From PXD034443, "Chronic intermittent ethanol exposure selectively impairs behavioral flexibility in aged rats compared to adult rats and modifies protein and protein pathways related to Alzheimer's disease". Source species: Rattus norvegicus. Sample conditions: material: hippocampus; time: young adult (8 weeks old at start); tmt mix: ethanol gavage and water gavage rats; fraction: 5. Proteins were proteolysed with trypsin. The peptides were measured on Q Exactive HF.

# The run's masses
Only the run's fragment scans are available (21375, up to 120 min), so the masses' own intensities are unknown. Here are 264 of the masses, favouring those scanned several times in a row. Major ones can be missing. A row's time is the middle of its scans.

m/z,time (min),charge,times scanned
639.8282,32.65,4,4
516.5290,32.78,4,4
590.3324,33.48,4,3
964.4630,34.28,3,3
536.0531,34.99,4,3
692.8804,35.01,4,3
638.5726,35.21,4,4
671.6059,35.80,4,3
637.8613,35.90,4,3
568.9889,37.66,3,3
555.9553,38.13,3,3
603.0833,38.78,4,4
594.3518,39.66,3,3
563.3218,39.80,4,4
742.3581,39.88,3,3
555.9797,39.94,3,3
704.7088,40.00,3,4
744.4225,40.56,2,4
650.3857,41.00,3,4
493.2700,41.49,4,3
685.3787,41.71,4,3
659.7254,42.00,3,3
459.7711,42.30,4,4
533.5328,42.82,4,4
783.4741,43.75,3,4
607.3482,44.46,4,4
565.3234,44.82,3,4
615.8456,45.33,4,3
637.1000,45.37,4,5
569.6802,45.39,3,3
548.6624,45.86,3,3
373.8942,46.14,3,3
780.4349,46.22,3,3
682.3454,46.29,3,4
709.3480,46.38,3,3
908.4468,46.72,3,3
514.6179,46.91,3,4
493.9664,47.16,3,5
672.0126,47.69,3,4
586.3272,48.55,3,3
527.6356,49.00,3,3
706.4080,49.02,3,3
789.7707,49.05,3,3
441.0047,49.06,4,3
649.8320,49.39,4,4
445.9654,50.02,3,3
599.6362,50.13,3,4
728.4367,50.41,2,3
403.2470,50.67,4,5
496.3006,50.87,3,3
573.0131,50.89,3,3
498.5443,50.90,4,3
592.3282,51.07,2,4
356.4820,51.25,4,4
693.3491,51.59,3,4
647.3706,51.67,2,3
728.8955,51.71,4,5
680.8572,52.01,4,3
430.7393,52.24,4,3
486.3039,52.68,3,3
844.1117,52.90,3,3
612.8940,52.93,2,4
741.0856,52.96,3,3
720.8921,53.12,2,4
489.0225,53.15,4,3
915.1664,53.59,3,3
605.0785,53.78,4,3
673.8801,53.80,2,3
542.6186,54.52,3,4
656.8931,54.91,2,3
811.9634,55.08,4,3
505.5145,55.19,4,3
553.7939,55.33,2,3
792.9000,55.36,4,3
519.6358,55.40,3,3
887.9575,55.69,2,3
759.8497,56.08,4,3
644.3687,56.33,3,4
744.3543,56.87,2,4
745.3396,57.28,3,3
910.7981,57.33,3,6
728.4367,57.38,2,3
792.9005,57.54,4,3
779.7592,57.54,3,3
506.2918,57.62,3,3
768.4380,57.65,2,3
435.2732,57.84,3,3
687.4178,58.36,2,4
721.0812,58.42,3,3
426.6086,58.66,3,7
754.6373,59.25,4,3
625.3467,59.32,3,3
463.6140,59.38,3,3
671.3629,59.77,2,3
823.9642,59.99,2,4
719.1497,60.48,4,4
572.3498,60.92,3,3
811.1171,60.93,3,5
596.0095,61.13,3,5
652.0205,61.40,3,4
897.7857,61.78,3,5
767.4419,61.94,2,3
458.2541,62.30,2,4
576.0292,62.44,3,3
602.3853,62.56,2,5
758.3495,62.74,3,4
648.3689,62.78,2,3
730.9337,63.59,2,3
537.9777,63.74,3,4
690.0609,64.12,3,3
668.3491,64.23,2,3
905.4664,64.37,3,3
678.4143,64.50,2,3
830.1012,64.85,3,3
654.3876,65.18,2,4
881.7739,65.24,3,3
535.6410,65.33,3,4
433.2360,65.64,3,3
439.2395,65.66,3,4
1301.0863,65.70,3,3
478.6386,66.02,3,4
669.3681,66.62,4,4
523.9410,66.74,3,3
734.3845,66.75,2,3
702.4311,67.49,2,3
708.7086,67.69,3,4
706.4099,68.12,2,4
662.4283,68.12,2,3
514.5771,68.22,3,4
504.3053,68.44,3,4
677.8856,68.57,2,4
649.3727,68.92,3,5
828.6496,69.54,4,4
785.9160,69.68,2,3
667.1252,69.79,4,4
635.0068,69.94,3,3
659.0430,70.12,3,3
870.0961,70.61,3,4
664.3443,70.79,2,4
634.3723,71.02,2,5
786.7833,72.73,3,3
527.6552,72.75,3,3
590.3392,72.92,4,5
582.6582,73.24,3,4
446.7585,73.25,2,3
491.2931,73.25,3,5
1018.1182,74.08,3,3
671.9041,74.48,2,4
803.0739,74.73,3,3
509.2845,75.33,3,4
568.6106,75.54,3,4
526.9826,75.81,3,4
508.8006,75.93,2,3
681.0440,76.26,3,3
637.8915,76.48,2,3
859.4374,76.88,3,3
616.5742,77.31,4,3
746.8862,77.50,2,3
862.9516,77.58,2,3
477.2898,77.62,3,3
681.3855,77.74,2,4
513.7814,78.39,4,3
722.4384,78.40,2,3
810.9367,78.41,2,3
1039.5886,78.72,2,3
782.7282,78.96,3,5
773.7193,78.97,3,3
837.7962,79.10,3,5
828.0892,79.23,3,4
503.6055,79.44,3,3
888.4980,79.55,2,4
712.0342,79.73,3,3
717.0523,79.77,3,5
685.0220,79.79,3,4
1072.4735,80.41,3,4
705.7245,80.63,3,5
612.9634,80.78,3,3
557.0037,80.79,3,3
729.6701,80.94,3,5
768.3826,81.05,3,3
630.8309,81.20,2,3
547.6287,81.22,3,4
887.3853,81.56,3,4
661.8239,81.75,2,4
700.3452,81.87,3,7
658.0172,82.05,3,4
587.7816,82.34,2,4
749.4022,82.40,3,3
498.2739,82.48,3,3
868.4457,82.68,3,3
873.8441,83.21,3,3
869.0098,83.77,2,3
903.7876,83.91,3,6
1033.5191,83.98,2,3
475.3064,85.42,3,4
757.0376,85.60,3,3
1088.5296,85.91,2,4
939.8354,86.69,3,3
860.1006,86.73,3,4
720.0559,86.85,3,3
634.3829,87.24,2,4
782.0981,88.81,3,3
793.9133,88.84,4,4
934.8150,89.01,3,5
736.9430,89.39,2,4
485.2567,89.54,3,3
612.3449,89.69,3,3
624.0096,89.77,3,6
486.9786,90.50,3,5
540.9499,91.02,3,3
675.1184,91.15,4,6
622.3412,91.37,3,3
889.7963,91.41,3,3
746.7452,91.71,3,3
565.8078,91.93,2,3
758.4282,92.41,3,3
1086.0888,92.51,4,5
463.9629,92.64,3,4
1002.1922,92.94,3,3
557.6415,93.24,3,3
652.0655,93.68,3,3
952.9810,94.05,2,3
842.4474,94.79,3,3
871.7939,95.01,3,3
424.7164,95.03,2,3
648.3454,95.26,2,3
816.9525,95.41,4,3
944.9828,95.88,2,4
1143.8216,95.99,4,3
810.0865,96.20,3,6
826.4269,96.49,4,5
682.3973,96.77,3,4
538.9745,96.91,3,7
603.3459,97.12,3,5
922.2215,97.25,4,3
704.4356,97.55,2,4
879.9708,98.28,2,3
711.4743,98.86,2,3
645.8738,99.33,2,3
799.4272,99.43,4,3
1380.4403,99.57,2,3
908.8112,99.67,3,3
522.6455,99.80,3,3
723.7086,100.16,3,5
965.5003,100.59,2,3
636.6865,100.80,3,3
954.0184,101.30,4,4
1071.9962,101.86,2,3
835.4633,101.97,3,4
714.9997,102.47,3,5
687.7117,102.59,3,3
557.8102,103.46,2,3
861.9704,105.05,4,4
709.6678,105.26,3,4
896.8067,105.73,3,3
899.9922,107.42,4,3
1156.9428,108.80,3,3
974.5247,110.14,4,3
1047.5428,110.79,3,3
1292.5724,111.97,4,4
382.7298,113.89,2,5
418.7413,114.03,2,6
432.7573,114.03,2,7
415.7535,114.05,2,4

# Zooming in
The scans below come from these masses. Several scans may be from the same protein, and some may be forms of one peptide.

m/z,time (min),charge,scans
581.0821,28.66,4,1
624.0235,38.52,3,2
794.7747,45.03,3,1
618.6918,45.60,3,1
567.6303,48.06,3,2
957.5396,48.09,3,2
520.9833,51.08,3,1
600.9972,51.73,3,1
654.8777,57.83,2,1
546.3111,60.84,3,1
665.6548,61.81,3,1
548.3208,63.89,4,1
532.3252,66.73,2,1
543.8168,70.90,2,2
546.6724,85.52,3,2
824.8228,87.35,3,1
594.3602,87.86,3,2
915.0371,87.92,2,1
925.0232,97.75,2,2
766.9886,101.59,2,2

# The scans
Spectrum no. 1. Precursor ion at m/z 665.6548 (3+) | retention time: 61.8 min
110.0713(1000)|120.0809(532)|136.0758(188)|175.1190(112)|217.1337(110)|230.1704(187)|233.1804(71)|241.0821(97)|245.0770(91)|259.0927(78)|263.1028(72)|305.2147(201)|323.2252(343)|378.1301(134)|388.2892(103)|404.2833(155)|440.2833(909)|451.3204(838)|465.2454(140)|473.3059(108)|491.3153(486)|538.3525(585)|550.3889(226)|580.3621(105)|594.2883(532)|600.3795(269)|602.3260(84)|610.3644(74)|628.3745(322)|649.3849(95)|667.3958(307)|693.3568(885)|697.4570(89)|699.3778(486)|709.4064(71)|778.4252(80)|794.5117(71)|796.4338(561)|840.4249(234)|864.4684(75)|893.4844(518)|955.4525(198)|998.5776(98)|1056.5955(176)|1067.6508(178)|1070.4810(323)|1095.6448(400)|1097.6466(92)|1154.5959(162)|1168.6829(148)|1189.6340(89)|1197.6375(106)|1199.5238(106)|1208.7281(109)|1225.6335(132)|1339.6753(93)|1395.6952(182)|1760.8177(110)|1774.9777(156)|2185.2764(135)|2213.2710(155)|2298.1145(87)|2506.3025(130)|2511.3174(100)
Putative peptide: [TMTpro]-C[Carbamidomethyl]EVFDDEEESK[TMTpro] (0.99)
From: Cilia- and flagella-associated protein 36 (Cfap36, Q4V8E4)
Fragment assignments: b3 = 693.3568; y1 = 451.3204; y2 = 538.3525; y4 = 796.4338; imm F = 120.0809; b2 = 594.2883; b6 = 1070.4810; y3 = 667.3958; b4 = 840.4249; cleaved tag = 305.2147; b5 = 955.4525; b1 = 465.2454; internal-FDD = 378.1301; b7 = 1199.5238; y3-H2O = 649.3849; y4-H2O = 778.4252

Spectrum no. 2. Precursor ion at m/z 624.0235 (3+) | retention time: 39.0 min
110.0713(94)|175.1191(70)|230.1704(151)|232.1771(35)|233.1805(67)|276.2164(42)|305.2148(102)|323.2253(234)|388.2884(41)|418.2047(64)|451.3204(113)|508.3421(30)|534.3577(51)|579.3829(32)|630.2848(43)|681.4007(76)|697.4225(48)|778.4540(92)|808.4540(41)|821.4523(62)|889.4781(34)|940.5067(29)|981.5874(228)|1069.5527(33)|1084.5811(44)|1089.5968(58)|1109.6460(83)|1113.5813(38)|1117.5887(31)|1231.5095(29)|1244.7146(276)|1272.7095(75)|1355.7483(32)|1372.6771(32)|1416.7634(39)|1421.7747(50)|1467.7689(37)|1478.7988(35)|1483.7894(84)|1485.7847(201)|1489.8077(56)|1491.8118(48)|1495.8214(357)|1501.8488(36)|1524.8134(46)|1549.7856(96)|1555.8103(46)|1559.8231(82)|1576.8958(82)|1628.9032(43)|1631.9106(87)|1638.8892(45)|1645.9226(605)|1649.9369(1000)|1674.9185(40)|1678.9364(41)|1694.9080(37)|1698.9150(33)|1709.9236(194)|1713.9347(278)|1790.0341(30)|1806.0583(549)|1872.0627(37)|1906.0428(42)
Putative peptide: [TMTpro]-K[TMTpro]EDQYM[Oxidation]K[TMTpro] (0.90)
From: Biliverdin reductase A (Blvra, F7EW70)
Fragment assignments: a5 = 1244.7146; b3 = 981.5874; y1 = 451.3204; cleaved tag = 305.2148; b4 = 1109.6460; b5 = 1272.7095; y2-CH4SO = 534.3577; y3-CH4SO = 697.4225; y4 = 889.4781; y6-CH4SO = 1069.5527; b6-CH4SO = 1355.7483; y5-CH4SO = 940.5067

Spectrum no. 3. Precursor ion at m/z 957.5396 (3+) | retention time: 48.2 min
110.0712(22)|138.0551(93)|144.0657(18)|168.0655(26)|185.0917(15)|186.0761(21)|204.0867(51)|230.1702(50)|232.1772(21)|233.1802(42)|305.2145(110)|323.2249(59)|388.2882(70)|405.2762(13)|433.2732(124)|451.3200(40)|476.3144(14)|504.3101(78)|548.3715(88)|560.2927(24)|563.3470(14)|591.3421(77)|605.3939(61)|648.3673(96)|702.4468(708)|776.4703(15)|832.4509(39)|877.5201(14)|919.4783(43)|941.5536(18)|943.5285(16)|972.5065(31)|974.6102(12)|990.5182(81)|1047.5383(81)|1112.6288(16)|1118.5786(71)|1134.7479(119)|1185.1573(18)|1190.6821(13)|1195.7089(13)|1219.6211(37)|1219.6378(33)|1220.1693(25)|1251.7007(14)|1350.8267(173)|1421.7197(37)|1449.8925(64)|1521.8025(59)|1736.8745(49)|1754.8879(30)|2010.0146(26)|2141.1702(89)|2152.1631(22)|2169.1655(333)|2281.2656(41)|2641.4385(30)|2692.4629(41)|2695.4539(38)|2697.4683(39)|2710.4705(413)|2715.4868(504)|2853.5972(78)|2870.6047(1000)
Putative peptide: [TMTpro]-QASGPSSAGATTTVSEK[TMTpro]PGPK[TMTpro] (0.99)
From: CAP-Gly domain-containing linker protein 2 (Clip2, O55156)
Fragment assignments: parent = 2870.6047; y4 = 702.4468; b17 = 2169.1655; y7 = 1350.8267; b1 = 433.2732; y5 = 1134.7479; cleaved tag = 305.2145; b4 = 648.3673; a17 = 2141.1702; y2 = 548.3715; b8 = 990.5182; b9 = 1047.5383; b2 = 504.3101; b3 = 591.3421; b10 = 1118.5786; y8 = 1449.8925; y3 = 605.3939; b16 = 1736.8745; b7 = 919.4783; y1 = 451.3200; b6 = 832.4509; b11 = 1219.6211; b13 = 1421.7197; b8-H2O = 972.5065; internal-PS = 185.0917; a3 = 563.3470; a2 = 476.3144; a1 = 405.2762

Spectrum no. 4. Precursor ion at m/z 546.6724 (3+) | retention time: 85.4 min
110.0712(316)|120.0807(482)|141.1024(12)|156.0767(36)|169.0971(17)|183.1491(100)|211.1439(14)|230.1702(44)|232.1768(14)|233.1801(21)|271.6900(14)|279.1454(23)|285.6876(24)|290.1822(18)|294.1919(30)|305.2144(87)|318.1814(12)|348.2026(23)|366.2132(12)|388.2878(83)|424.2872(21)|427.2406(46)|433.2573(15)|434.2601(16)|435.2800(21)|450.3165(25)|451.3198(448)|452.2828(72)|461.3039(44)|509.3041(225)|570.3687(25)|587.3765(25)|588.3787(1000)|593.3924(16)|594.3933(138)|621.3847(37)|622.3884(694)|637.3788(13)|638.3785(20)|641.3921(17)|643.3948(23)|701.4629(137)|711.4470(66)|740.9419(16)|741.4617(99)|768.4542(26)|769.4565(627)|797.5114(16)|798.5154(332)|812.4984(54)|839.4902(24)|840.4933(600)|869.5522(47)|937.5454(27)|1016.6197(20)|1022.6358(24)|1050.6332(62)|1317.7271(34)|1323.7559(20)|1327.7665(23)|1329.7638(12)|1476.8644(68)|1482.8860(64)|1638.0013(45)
Putative peptide: [TMTpro]-FGLFAPIHK[TMTpro] (0.99)
From: CAP-Gly domain-containing linker protein 2 (Clip2, O55156)
Fragment assignments: y2 = 588.3787; b3 = 622.3884; b4 = 769.4565; b5 = 840.4933; imm F = 120.0807; y1 = 451.3198; y4 = 798.5154; imm H = 110.0712; b2 = 509.3041; a3 = 594.3933; y3 = 701.4629; internal-PI-CO = 183.1491; a4 = 741.4617; cleaved tag = 305.2144; b1 = 452.2828; b7 = 1050.6332; a5 = 812.4984; y5 = 869.5522; parent = 1638.0013; b6 = 937.5454; y2-H2O = 570.3687; a7 = 1022.6358; internal-PIH = 348.2026; a1 = 424.2872; y5++ = 435.2800; y6 = 1016.6197; internal-AP = 169.0971; internal-PI = 211.1439; internal-GLF = 318.1814; internal-AP-CO = 141.1024

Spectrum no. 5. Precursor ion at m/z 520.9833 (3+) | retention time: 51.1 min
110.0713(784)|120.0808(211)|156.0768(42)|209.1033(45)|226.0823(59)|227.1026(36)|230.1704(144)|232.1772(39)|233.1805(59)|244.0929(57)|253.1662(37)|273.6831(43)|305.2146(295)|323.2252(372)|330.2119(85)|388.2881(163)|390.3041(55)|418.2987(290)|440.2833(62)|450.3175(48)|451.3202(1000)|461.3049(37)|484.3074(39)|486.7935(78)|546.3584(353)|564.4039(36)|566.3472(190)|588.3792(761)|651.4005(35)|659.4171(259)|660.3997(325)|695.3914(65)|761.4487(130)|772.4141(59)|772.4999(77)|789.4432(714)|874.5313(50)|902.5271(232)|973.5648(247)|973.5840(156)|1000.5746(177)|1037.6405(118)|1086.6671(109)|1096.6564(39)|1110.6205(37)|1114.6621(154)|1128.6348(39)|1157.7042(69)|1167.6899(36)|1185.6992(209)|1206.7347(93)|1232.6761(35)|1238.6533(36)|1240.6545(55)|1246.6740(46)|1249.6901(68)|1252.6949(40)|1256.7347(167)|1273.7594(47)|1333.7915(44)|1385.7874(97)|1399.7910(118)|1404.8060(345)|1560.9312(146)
Putative peptide: [TMTpro]-LQNELAHK[TMTpro] (0.99)
From: Uveal autoantigen with coiled-coil domains and ankyrin repeats (Uaca, A6J551)
Fragment assignments: y1 = 451.3202; imm H = 110.0713; y2 = 588.3792; b4 = 789.4432; b2 = 546.3584; b3 = 660.3997; cleaved tag = 305.2146; b1 = 418.2987; y3 = 659.4171; b6 = 973.5648; b5 = 902.5271; parent = 1560.9312; a4 = 761.4487; y3++ = 330.2119; y4 = 772.4999; internal-NE-H2O = 226.0823; b4-NH3 = 772.4141; internal-NE = 244.0929; a1 = 390.3041; a5 = 874.5313; internal-AH = 209.1033; b7 = 1110.6205

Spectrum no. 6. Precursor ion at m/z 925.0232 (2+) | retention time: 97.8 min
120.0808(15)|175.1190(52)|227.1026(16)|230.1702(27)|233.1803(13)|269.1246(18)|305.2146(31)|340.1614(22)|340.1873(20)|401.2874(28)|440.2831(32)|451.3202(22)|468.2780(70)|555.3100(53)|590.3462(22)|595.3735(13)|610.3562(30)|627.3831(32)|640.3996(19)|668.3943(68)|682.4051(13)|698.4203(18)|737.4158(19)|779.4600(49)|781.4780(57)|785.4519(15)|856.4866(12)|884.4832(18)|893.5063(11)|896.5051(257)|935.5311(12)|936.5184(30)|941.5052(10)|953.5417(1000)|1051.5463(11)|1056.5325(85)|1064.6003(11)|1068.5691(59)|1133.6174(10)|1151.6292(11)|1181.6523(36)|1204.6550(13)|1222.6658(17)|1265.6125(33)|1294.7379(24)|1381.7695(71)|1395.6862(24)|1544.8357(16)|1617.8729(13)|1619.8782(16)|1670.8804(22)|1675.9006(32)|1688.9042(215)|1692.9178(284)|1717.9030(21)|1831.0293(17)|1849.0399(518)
Putative peptide: [TMTpro]-YSLIDPASAPELLR (0.99)
From: CAP-Gly domain-containing linker protein 2 (Clip2, O55156)
Fragment assignments: y9 = 953.5417; parent = 1849.0399; b5 = 896.5051; y13 = 1381.7695; b1 = 468.2780; b3 = 668.3943; y10 = 1068.5691; b4 = 781.4780; b2 = 555.3100; y1 = 175.1190; y11 = 1181.6523; a1 = 440.2831; y5 = 627.3831; cleaved tag = 305.2146; y5-NH3 = 610.3562; y9-NH3 = 936.5184; y3 = 401.2874; y12 = 1294.7379; internal-PEL = 340.1873; a3 = 640.3996; y6 = 698.4203; b9 = 1222.6658; internal-PE = 227.1026; y7 = 785.4519; b9-H2O = 1204.6550; y9-H2O = 935.5311; y8 = 856.4866; y10-NH3 = 1051.5463; b7 = 1064.6003; b8 = 1151.6292; b8-H2O = 1133.6174

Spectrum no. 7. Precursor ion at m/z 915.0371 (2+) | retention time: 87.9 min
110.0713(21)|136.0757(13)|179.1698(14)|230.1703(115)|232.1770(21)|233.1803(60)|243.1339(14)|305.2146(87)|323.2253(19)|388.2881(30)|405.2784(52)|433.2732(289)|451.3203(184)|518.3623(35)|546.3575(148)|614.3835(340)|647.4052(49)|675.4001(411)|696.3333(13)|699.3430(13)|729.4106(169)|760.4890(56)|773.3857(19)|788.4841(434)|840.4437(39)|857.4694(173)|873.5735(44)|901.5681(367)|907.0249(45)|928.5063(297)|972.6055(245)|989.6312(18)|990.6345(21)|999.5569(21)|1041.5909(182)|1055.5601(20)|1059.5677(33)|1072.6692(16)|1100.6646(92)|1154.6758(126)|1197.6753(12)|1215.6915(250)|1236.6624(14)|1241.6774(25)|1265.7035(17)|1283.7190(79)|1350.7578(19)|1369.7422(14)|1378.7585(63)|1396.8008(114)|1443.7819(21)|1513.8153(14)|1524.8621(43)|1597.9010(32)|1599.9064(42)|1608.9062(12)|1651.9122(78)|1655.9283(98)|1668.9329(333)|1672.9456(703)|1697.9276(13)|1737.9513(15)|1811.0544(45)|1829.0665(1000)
Putative peptide: [TMTpro]-QLELLAQDYK[TMTpro] (0.99)
From: Mitofusin-2 (Mfn2, Q8R500)
Fragment assignments: parent = 1829.0665; b4 = 788.4841; b3 = 675.4001; b5 = 901.5681; y2 = 614.3835; y5 = 928.5063; b1 = 433.2732; b8 = 1215.6915; b6 = 972.6055; y1 = 451.3203; y6 = 1041.5909; y4 = 857.4694; y3 = 729.4106; b2 = 546.3575; y7 = 1154.6758; y9 = 1396.8008; b7 = 1100.6646; cleaved tag = 305.2146; y8 = 1283.7190; b9 = 1378.7585; a4 = 760.4890; a1 = 405.2784; a3 = 647.4052; a5 = 873.5735; y4-NH3 = 840.4437; a2 = 518.3623; a9 = 1350.7578; y8-H2O = 1265.7035; a7 = 1072.6692; internal-LE = 243.1339; imm Y = 136.0757; b8-H2O = 1197.6753

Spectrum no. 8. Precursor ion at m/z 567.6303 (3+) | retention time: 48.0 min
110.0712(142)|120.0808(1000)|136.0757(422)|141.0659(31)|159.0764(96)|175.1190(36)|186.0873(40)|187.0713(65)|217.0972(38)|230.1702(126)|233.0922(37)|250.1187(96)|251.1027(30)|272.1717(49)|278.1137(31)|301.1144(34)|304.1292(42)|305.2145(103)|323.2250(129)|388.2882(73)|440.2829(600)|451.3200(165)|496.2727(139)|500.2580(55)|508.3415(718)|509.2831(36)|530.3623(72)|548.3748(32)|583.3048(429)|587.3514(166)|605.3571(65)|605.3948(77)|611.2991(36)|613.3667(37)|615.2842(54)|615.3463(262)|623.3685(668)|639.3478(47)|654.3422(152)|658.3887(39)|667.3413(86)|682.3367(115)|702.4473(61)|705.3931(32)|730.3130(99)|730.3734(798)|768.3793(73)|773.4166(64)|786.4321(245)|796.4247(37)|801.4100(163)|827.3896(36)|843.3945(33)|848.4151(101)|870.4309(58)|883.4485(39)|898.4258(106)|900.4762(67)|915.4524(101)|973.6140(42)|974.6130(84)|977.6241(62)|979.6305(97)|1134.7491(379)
Putative peptide: [TMTpro]-FYDANYDGK[TMTpro] (0.99)
From: Microtubule-associated protein RP/EB family member 2 (Mapre2, Q3B8Q0)
Fragment assignments: imm F = 120.0808; b3 = 730.3734; y2 = 508.3415; y3 = 623.3685; imm Y = 136.0757; b2 = 615.3463; y4 = 786.4321; a2 = 587.3514; y1 = 451.3200; b4 = 801.4100; b5-NH3 = 898.4258; cleaved tag = 305.2145; b5 = 915.4524; internal-DA-CO = 159.0764; internal-NY-CO = 250.1187; y5 = 900.4762; internal-DA = 187.0713; y3-H2O = 605.3571; a4 = 773.4166; internal-AN = 186.0873; y5-NH3 = 883.4485; internal-DAN = 301.1144; internal-NY = 278.1137

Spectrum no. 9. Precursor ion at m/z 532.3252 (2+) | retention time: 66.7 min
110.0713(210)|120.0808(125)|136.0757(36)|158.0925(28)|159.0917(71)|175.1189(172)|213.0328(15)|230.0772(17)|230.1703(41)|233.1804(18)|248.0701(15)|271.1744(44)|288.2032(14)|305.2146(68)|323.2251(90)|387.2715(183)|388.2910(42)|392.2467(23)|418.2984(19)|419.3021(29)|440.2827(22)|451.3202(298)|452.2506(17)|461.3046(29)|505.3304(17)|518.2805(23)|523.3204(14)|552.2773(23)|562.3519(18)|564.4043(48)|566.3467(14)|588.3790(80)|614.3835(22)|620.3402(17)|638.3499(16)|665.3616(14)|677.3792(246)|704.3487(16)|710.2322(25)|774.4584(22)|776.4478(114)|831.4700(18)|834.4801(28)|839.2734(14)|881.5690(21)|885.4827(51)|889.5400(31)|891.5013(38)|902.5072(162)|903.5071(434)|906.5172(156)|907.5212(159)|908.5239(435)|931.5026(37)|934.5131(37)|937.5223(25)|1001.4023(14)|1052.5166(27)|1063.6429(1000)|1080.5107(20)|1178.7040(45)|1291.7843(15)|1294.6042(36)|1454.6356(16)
Putative peptide: [TMTpro]-SLGDVLR (0.99)
From: Translation initiation factor eIF2B subunit epsilon (Eif2b5, Q64350)
Fragment assignments: parent = 1063.6429; b4 = 677.3792; y3 = 387.2715; y1 = 175.1189; b5 = 776.4478; cleaved tag = 305.2146; y2-NH3 = 271.1744; b6 = 889.5400; y1-NH3 = 158.0925; b1 = 392.2467; b3 = 562.3519; b2 = 505.3304; y2 = 288.2032; parent-H2O++ = 523.3204

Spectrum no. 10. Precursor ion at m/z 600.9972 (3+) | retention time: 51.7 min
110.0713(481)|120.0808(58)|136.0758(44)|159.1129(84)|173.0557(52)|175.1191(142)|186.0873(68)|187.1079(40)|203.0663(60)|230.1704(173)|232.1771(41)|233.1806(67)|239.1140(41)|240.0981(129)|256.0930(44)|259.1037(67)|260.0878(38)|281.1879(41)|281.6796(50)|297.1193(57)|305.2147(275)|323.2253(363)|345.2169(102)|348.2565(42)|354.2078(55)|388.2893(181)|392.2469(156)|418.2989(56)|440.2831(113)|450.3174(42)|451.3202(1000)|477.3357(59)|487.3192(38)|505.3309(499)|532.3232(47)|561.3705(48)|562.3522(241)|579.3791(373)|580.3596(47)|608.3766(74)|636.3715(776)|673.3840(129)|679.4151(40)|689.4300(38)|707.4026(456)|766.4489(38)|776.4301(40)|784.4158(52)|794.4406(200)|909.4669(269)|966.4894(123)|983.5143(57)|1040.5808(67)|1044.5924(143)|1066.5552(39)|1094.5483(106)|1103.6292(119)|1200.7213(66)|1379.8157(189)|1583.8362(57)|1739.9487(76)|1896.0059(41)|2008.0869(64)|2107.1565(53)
Putative peptide: [TMTpro]-SLMASDGQQQK[TMTpro] (0.99)
From: Similar to Sspn protein (Predicted) (Sspn, A6IN14)
Fragment assignments: y1 = 451.3202; b3 = 636.3715; b2 = 505.3309; b4 = 707.4026; y2 = 579.3791; cleaved tag = 305.2147; b6 = 909.4669; y2-NH3 = 562.3522; b5 = 794.4406; b1 = 392.2469; b7 = 966.4894; b8 = 1094.5483; a3 = 608.3766; internal-GQ = 186.0873; internal-SD = 203.0663; a2 = 477.3357; internal-DG = 173.0557; y2-NH3++ = 281.6796; y2-H2O = 561.3705; a4 = 679.4151; b5-H2O = 776.4301; a8 = 1066.5552; internal-SDG = 260.0878; b2-H2O = 487.3192; y3-H2O = 689.4300; a5 = 766.4489

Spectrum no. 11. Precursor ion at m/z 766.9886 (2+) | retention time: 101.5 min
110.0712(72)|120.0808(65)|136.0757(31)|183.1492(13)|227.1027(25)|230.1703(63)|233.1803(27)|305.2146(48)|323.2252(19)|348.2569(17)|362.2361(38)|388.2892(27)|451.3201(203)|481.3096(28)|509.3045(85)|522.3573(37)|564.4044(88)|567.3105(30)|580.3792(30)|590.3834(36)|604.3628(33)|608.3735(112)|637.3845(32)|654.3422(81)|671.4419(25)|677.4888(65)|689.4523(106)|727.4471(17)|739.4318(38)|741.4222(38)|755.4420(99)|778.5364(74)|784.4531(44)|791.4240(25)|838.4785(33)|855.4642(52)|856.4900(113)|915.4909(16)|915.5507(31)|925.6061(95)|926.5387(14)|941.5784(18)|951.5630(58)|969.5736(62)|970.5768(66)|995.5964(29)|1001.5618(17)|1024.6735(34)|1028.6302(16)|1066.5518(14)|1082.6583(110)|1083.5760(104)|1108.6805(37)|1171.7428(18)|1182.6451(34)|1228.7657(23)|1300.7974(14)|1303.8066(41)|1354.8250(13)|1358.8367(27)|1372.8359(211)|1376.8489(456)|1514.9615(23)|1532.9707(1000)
Putative peptide: [TMTpro]-GFVFTLIK[TMTpro] (0.99)
From: Dedicator of cytokinesis 7 (Dock7, A0A8I6ACL2)
Fragment assignments: parent = 1532.9707; y1 = 451.3201; b5 = 856.4900; b3 = 608.3735; b7 = 1082.6583; b4 = 755.4420; y5 = 925.6061; y2 = 564.4044; b2 = 509.3045; y4 = 778.5364; b6 isotope = 970.5768; y3 = 677.4888; imm F = 120.0808; b6 = 969.5736; b6-H2O = 951.5630; cleaved tag = 305.2146; b1 = 362.2361; y6 = 1024.6735; b5-H2O = 838.4785; a3 = 580.3792; a2 = 481.3096; a6 = 941.5784; y7 = 1171.7428; a4 = 727.4471

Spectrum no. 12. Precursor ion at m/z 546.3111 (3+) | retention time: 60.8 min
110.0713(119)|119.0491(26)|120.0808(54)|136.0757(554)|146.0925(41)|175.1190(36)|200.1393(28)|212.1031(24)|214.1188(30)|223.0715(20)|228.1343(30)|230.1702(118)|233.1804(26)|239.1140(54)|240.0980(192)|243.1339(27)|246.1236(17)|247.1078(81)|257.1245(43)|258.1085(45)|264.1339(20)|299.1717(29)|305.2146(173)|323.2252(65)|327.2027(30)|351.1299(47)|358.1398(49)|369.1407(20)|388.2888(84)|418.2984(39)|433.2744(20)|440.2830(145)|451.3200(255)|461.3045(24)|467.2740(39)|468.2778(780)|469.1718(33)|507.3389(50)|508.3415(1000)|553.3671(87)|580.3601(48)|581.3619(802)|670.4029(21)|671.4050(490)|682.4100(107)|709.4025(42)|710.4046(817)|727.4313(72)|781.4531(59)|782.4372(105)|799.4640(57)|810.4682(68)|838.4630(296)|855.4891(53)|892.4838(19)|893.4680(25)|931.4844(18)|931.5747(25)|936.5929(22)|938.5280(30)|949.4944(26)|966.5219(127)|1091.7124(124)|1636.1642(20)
Putative peptide: [TMTpro]-YLEQQYGK[TMTpro] (0.99)
From: Solute carrier organic anion transporter family member 1A1 (Slco1a1, P46720) (or a close relative)
Fragment assignments: y2 = 508.3415; b3 = 710.4046; b2 = 581.3619; b1 = 468.2778; imm Y = 136.0757; y3 = 671.4050; b4 = 838.4630; y1 = 451.3200; internal-EQ-H2O = 240.0980; cleaved tag = 305.2146; a1 = 440.2830; b5 = 966.5219; a3 = 682.4100; y4-NH3 = 782.4372; a2 = 553.3671; a4 = 810.4682; y4-H2O = 781.4531; y4 = 799.4640; internal-EQ = 258.1085; internal-QQ = 257.1245; a5 = 938.5280; internal-LE = 243.1339; b5-NH3 = 949.4944

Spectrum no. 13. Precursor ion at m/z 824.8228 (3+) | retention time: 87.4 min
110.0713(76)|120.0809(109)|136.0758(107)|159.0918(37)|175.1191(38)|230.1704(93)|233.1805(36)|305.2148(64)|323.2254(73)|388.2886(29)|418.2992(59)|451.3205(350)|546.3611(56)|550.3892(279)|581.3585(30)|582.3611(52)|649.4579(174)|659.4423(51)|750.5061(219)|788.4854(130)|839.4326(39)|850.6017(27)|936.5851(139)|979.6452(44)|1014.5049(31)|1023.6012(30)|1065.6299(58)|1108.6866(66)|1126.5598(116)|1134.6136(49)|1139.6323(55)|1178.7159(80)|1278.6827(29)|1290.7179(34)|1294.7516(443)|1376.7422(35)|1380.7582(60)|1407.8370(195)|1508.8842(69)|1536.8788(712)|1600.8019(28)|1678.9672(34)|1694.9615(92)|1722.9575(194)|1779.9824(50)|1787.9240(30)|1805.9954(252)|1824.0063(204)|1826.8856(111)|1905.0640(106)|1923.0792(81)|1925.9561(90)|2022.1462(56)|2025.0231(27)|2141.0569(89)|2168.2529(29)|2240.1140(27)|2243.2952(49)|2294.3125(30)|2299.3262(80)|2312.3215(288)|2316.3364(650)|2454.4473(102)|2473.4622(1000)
Putative peptide: [TMTpro]-LK[TMTpro]EEADLEWTVVK[TMTpro] (0.99)
From: Interleukin-1 receptor-associated kinase 1 (Irak1, A0A0G2JYX9)
Fragment assignments: b8 = 1536.8788; b6 = 1294.7516; y1 = 451.3205; y2 = 550.3892; b10-H2O = 1805.9954; y4 = 750.5061; b10 = 1824.0063; b7 = 1407.8370; b9 = 1722.9575; y3 = 649.4579; y5 = 936.5851; b11-H2O = 1905.0640; a9 = 1694.9615; b11 = 1923.0792; y7 = 1178.7159; a8 = 1508.8842; b4 = 1108.6866; cleaved tag = 305.2148; b1 = 418.2992; y6 = 1065.6299; b12 = 2022.1462; b3 = 979.6452; imm W = 159.0918; b5-H2O++ = 581.3585; b2 = 850.6017

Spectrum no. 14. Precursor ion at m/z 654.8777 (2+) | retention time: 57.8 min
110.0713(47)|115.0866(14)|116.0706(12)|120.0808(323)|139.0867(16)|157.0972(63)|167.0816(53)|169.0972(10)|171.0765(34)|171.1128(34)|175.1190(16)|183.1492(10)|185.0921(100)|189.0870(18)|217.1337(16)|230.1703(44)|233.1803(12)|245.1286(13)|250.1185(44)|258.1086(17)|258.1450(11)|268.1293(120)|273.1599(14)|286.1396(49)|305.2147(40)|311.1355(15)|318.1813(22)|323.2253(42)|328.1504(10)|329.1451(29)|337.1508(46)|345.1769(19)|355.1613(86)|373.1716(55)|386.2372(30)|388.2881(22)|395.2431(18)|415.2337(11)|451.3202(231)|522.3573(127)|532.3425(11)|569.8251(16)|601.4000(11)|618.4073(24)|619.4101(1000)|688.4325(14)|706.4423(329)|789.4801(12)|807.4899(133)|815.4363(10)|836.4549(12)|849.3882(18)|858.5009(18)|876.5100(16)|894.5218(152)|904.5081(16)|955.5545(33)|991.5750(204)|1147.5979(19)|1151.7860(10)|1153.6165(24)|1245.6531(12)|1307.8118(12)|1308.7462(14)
Putative peptide: IGFPSTSPAK[TMTpro] (0.99)
From: CAP-Gly domain-containing linker protein 2 (Clip2, O55156)
Fragment assignments: y3 = 619.4101; y4 = 706.4423; imm F = 120.0808; y1 = 451.3202; y7 = 991.5750; y6 = 894.5218; y5 = 807.4899; y2 = 522.3573; internal-PST-H2O = 268.1293; internal-PS = 185.0921; internal-PS-CO = 157.0972; internal-PSTS = 373.1716; internal-PS-H2O = 167.0816; internal-PST = 286.1396; cleaved tag = 305.2147; internal-ST-H2O = 171.0765; b2 = 171.1128; b3 = 318.1813; internal-ST = 189.0870; y5-H2O++ = 395.2431; internal-FP-CO = 217.1337; y8++ = 569.8251; y6-H2O = 876.5100; parent = 1308.7462; y4-H2O = 688.4325; internal-FP = 245.1286; y5-H2O = 789.4801; y3-H2O = 601.4000; b4 = 415.2337; internal-PA = 169.0972

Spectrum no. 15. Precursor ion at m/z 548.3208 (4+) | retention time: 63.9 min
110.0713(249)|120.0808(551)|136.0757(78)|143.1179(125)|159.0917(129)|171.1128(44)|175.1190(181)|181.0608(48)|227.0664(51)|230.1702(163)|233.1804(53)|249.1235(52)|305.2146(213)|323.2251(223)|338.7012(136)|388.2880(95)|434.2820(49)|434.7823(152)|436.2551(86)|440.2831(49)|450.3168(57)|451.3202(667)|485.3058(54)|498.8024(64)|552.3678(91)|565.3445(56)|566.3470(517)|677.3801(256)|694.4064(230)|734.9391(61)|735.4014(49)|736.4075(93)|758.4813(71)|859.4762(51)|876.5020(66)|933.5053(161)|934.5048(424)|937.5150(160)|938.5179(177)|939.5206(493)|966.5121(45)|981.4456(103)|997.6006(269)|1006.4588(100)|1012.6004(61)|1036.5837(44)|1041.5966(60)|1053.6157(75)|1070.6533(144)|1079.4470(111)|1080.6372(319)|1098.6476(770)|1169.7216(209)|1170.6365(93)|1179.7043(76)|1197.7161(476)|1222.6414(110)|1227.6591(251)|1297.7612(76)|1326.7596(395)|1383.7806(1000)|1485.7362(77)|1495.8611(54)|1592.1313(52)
Putative peptide: [TMTpro]-MK[TMTpro]ETVEGLQDK[TMTpro] (0.99)
From: CAP-Gly domain-containing linker protein 2 (Clip2, O55156)
Fragment assignments: b7 = 1383.7806; b4 = 1098.6476; y1 = 451.3202; y2 = 566.3470; b5 = 1197.7161; b6 = 1326.7596; b4-H2O = 1080.6372; b3 = 997.6006; y3-NH3 = 677.3801; y3 = 694.4064; cleaved tag = 305.2146; a5 = 1169.7216; b2++ = 434.7823; a4 = 1070.6533; y3-H2O++ = 338.7012; internal-GL-CO = 143.1179; b1 = 436.2551; b5-H2O = 1179.7043; internal-GL = 171.1128

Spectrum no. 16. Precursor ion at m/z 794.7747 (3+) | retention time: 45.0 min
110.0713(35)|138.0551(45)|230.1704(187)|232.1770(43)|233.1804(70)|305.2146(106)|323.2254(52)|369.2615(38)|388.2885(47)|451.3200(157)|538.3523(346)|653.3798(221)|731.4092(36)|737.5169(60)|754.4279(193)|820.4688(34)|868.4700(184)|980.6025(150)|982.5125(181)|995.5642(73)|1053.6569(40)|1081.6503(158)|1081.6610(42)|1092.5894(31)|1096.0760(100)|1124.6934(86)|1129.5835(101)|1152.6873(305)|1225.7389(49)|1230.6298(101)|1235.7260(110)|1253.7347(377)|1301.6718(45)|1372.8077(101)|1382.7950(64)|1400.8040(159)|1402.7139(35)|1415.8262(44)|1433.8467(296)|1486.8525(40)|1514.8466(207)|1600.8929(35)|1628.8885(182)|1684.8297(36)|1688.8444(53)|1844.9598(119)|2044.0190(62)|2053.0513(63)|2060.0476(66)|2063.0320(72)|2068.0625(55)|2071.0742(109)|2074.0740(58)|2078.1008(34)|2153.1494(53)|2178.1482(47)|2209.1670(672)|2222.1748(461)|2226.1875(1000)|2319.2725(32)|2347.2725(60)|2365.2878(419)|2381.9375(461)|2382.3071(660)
Putative peptide: [TMTpro]-K[TMTpro]NETATFNNTDSK[TMTpro] (0.99)
From: NEDD4-binding protein 2-like 2 (N4bp2l2, Q66H65)
Fragment assignments: parent = 2382.3071; b6 = 1253.7347; y2 = 538.3523; b5 = 1152.6873; y3 = 653.3798; b8 = 1514.8466; y4 = 754.4279; y5 = 868.4700; b9 = 1628.8885; y6 = 982.5125; b7 = 1400.8040; b4 = 1081.6503; y1 = 451.3200; b3 = 980.6025; b11 = 1844.9598; b6-H2O = 1235.7260; cleaved tag = 305.2146; y7 = 1129.5835; y8 = 1230.6298; a7 = 1372.8077; a5 = 1124.6934; b7-H2O = 1382.7950; b1 = 737.5169; a6 = 1225.7389; y9 = 1301.6718; a4 = 1053.6569; a8 = 1486.8525; b1++ = 369.2615; a9 = 1600.8929; y10 = 1402.7139

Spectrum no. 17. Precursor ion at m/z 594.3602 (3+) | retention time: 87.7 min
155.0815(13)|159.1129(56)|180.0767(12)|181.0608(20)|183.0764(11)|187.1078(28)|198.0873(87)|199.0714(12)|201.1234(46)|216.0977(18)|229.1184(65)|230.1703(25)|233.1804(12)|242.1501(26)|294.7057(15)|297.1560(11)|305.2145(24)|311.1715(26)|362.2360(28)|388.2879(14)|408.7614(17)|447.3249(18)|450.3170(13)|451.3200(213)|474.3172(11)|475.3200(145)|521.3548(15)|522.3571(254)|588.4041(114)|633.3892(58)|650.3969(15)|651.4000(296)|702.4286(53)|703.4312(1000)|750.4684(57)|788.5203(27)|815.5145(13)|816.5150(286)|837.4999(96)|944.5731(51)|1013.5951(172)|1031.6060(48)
Putative peptide: [TMTpro]-GILDIQSVEAK[TMTpro] (0.99)
From: Small VCP/p97-interacting protein (Svip, P0C0A9)
Fragment assignments: b4 = 703.4312; y3 = 651.4000; b5 = 816.5150; y2 = 522.3571; y1 = 451.3200; b7-H2O = 1013.5951; b2 = 475.3200; b3 = 588.4041; y5 = 837.4999; internal-QS-H2O = 198.0873; internal-LD = 229.1184; y3-H2O = 633.3892; y4 = 750.4684; internal-SV-CO = 159.1129; b6 = 944.5731; b7 = 1031.6060; internal-LD-CO = 201.1234; b1 = 362.2360; internal-SV = 187.1078; a5 = 788.5203; internal-IQ = 242.1501; cleaved tag = 305.2145; a2 = 447.3249; internal-QS = 216.0977

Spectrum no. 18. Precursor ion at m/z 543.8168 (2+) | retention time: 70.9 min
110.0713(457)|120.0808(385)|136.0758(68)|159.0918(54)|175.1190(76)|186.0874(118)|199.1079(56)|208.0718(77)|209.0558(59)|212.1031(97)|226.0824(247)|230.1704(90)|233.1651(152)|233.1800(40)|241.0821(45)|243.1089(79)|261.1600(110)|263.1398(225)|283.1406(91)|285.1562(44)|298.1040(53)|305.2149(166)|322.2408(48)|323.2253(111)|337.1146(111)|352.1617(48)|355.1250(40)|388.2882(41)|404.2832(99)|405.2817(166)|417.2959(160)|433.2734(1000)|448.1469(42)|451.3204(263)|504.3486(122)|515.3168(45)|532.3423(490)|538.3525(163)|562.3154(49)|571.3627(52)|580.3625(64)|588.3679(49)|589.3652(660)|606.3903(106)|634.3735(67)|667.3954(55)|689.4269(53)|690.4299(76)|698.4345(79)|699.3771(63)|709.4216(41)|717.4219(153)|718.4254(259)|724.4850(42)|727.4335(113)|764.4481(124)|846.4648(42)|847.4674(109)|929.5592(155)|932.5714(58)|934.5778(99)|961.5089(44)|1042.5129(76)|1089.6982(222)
Putative peptide: none found

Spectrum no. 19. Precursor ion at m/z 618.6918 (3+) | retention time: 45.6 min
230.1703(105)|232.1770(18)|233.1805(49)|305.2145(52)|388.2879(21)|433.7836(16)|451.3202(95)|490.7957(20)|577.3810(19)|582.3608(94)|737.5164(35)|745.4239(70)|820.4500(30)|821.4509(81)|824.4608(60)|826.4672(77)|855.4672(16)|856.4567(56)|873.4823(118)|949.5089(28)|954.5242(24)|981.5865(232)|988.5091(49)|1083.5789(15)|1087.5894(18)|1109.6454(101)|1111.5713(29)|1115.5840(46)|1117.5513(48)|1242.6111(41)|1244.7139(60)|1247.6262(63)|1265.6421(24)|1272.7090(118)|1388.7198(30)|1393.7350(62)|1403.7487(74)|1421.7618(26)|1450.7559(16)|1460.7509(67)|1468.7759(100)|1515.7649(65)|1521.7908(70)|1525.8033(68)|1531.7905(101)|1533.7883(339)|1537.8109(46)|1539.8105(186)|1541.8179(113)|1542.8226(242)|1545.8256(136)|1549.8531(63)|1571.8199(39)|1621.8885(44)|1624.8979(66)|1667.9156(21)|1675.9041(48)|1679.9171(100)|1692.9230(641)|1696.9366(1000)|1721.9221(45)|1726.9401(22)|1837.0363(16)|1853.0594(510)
Against scan 2, this peptide measures about 16.00 Da lighter. The peaks in common include that scan's b3, b4, b5 and y1. Moved by the same mass: that scan's y4 to 873.4823.
Putative peptide: [TMTpro]-K[TMTpro]EDQYMK[TMTpro] (0.99)
From: Biliverdin reductase A (Blvra, F7EW70)
Fragment assignments: b3 = 981.5865; b5 = 1272.7090; y4 = 873.4823; b4 = 1109.6454; y1 = 451.3202; y2 = 582.3608; b6 = 1403.7487; y3 = 745.4239; a5 = 1244.7139; y4-NH3 = 856.4567; cleaved tag = 305.2145; y5 = 988.5091; y6 = 1117.5513; b1 = 737.5164; b2++ = 433.7836; y4-H2O = 855.4672

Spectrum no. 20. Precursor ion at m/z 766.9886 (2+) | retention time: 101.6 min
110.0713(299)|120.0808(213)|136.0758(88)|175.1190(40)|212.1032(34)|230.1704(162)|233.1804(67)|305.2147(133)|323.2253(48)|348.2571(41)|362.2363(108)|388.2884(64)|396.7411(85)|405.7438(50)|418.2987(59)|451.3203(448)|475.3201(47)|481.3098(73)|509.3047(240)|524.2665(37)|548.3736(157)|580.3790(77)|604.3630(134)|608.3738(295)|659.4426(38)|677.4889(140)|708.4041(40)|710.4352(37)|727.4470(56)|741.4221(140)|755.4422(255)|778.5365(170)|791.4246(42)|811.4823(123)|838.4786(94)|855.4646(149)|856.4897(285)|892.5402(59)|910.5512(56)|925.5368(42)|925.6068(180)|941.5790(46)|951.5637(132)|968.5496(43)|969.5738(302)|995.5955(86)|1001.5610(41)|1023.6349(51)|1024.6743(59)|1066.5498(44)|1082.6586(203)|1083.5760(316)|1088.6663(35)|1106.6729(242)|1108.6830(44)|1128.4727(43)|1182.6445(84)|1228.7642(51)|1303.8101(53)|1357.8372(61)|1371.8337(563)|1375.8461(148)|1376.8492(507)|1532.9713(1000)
The same precursor as scan 11 and at about the same time. The peaks in common include scan 11's b5, b6, b7, y1, y3, y4, y5 and y6.
Putative peptide: [TMTpro]-GFVFTLIK[TMTpro] (0.99)
From: Dedicator of cytokinesis 7 (Dock7, A0A8I6ACL2)
Fragment assignments: parent = 1532.9713; y1 = 451.3203; b6 = 969.5738; b3 = 608.3738; b5 = 856.4897; b4 = 755.4422; b2 = 509.3047; imm F = 120.0808; b7 = 1082.6586; y5 = 925.6068; y4 = 778.5365; y3 = 677.4889; cleaved tag = 305.2147; b6-H2O = 951.5637; b1 = 362.2363; b5-H2O = 838.4786; a3 = 580.3790; a2 = 481.3098; y6 = 1024.6743; a4 = 727.4470; a6 = 941.5790

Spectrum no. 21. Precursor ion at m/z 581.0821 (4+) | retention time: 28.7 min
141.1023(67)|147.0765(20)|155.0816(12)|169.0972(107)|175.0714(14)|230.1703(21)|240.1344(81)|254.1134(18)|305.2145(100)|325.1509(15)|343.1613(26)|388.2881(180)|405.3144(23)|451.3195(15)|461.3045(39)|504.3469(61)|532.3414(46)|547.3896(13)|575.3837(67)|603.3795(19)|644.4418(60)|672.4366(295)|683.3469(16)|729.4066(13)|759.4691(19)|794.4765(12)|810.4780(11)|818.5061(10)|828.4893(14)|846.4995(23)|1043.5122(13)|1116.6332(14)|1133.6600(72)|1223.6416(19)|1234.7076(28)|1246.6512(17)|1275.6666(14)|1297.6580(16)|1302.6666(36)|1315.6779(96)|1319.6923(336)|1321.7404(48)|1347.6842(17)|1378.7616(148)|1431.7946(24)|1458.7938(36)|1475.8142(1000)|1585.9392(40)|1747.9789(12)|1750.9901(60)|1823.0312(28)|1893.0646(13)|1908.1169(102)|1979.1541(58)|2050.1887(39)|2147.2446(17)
Putative peptide: SSPAAK[TMTpro]PGSTPSRPSSAK[TMTpro] (0.99)
From: Microtubule-associated protein RP/EB family member 2 (Mapre2, Q3B8Q0)
Fragment assignments: y12 = 1475.8142; internal-PAAK[TMTpro] = 672.4366; y11 = 1378.7616; internal-PA = 169.0972; y13 = 1908.1169; cleaved tag = 305.2145; internal-PAA = 240.1344; y8 = 1133.6600; internal-PA-CO = 141.1023; internal-AAK[TMTpro] = 575.3837; y2-H2O = 504.3469; y14 = 1979.1541; y10 = 1321.7404; y15 = 2050.1887; y12-NH3 = 1458.7938; y9 = 1234.7076; b4 = 343.1613; b6 = 846.4995; a2 = 147.0765; b3-H2O = 254.1134; y16 = 2147.2446; b4-H2O = 325.1509; y1 = 451.3195; y8-NH3 = 1116.6332; b2 = 175.0714; b6-H2O = 828.4893; y12-H2O++ = 729.4066; internal-PG = 155.0816; a6 = 818.5061

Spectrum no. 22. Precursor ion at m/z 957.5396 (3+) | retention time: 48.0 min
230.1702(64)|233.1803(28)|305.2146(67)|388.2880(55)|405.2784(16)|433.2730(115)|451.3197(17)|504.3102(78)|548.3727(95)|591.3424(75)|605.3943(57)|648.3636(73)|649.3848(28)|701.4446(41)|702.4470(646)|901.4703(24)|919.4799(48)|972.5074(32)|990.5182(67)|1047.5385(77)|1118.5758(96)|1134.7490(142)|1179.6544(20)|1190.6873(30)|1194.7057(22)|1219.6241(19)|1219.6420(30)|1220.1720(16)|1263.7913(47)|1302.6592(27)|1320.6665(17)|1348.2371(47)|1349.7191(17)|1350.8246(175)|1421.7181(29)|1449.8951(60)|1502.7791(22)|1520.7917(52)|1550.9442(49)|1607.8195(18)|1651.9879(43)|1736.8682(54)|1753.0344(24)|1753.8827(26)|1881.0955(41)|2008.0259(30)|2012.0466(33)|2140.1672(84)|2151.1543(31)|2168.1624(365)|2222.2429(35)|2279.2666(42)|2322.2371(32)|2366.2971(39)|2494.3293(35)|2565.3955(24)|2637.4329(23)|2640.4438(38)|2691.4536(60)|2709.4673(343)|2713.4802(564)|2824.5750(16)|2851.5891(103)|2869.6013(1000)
The same precursor as scan 3 and at about the same time. Shared peaks include scan 3's b16, y1, y2, y3, y4, y5, y7 and y8.
Putative peptide: [TMTpro]-QASGPSSAGATTTVSEK[TMTpro]PGPK[TMTpro] (0.99)
From: CAP-Gly domain-containing linker protein 2 (Clip2, O55156)
Fragment assignments: y4 = 702.4470; y7 = 1350.8246; y5 = 1134.7490; b1 = 433.2730; b10 = 1118.5758; y2 = 548.3727; b2 = 504.3102; b9 = 1047.5385; b3 = 591.3424; b4 = 648.3636; cleaved tag = 305.2146; b8 = 990.5182; y8 = 1449.8951; y3 = 605.3943; b16 = 1736.8682; b14 = 1520.7917; y9 = 1550.9442; b7 = 919.4799; y6 = 1263.7913; y10 = 1651.9879; y13 = 1881.0955; b8-H2O = 972.5074; b17-H2O = 2151.1543; b13 = 1421.7181; internal-SEK[TMTpro] = 649.3848; b12-H2O = 1302.6592; y11 = 1753.0344; b7-H2O = 901.4703; b14-H2O = 1502.7791; b11 = 1219.6241; b15 = 1607.8195; b12 = 1320.6665; y1 = 451.3197; a1 = 405.2784

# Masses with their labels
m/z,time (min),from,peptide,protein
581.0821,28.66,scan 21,SSPAAK[TMTpro]PGSTPSRPSSAK[TMTpro],Mapre2
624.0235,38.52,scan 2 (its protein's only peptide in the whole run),[TMTpro]-K[TMTpro]EDQYM[Oxidation]K[TMTpro],Blvra (rests on one peptide)
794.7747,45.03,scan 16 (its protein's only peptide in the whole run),[TMTpro]-K[TMTpro]NETATFNNTDSK[TMTpro],N4bp2l2 (rests on one peptide)
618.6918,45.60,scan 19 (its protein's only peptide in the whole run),[TMTpro]-K[TMTpro]EDQYMK[TMTpro],Blvra (rests on one peptide)
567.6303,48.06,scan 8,[TMTpro]-FYDANYDGK[TMTpro],Mapre2
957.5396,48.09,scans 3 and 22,[TMTpro]-QASGPSSAGATTTVSEK[TMTpro]PGPK[TMTpro],Clip2
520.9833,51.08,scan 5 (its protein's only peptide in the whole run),[TMTpro]-LQNELAHK[TMTpro],Uaca (rests on one peptide)
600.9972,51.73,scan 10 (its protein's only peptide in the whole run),[TMTpro]-SLMASDGQQQK[TMTpro],Sspn (rests on one peptide)
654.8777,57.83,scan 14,IGFPSTSPAK[TMTpro],Clip2
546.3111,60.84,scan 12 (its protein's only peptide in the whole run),[TMTpro]-YLEQQYGK[TMTpro],Slco1a1 (or a close relative) (rests on one peptide)
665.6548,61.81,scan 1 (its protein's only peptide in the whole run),[TMTpro]-C[Carbamidomethyl]EVFDDEEESK[TMTpro],Cfap36 (rests on one peptide)
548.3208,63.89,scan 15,[TMTpro]-MK[TMTpro]ETVEGLQDK[TMTpro],Clip2
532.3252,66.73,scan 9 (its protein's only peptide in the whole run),[TMTpro]-SLGDVLR,Eif2b5 (rests on one peptide)
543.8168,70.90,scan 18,unlabelled,-
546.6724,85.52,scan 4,[TMTpro]-FGLFAPIHK[TMTpro],Clip2
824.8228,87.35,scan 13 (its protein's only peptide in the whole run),[TMTpro]-LK[TMTpro]EEADLEWTVVK[TMTpro],Irak1 (rests on one peptide)
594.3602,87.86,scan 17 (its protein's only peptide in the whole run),[TMTpro]-GILDIQSVEAK[TMTpro],Svip (rests on one peptide)
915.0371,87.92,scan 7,[TMTpro]-QLELLAQDYK[TMTpro],Mfn2
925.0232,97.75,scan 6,[TMTpro]-YSLIDPASAPELLR,Clip2
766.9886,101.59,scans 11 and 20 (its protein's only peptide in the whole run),[TMTpro]-GFVFTLIK[TMTpro],Dock7 (rests on one peptide)

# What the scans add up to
- Scans 3, 4, 6, 14, 15 and 22: 5 peptides of CAP-Gly domain-containing linker protein 2 (Clip2, O55156). These scans cover residues 48-68, 277-285, 289-298, 821-831 and 972-985 of its 1046 residues.
- Scans 8 and 21: 2 peptides of Microtubule-associated protein RP/EB family member 2 (Mapre2, Q3B8Q0). These scans cover residues 156-164 and 207-224 of its 326 residues.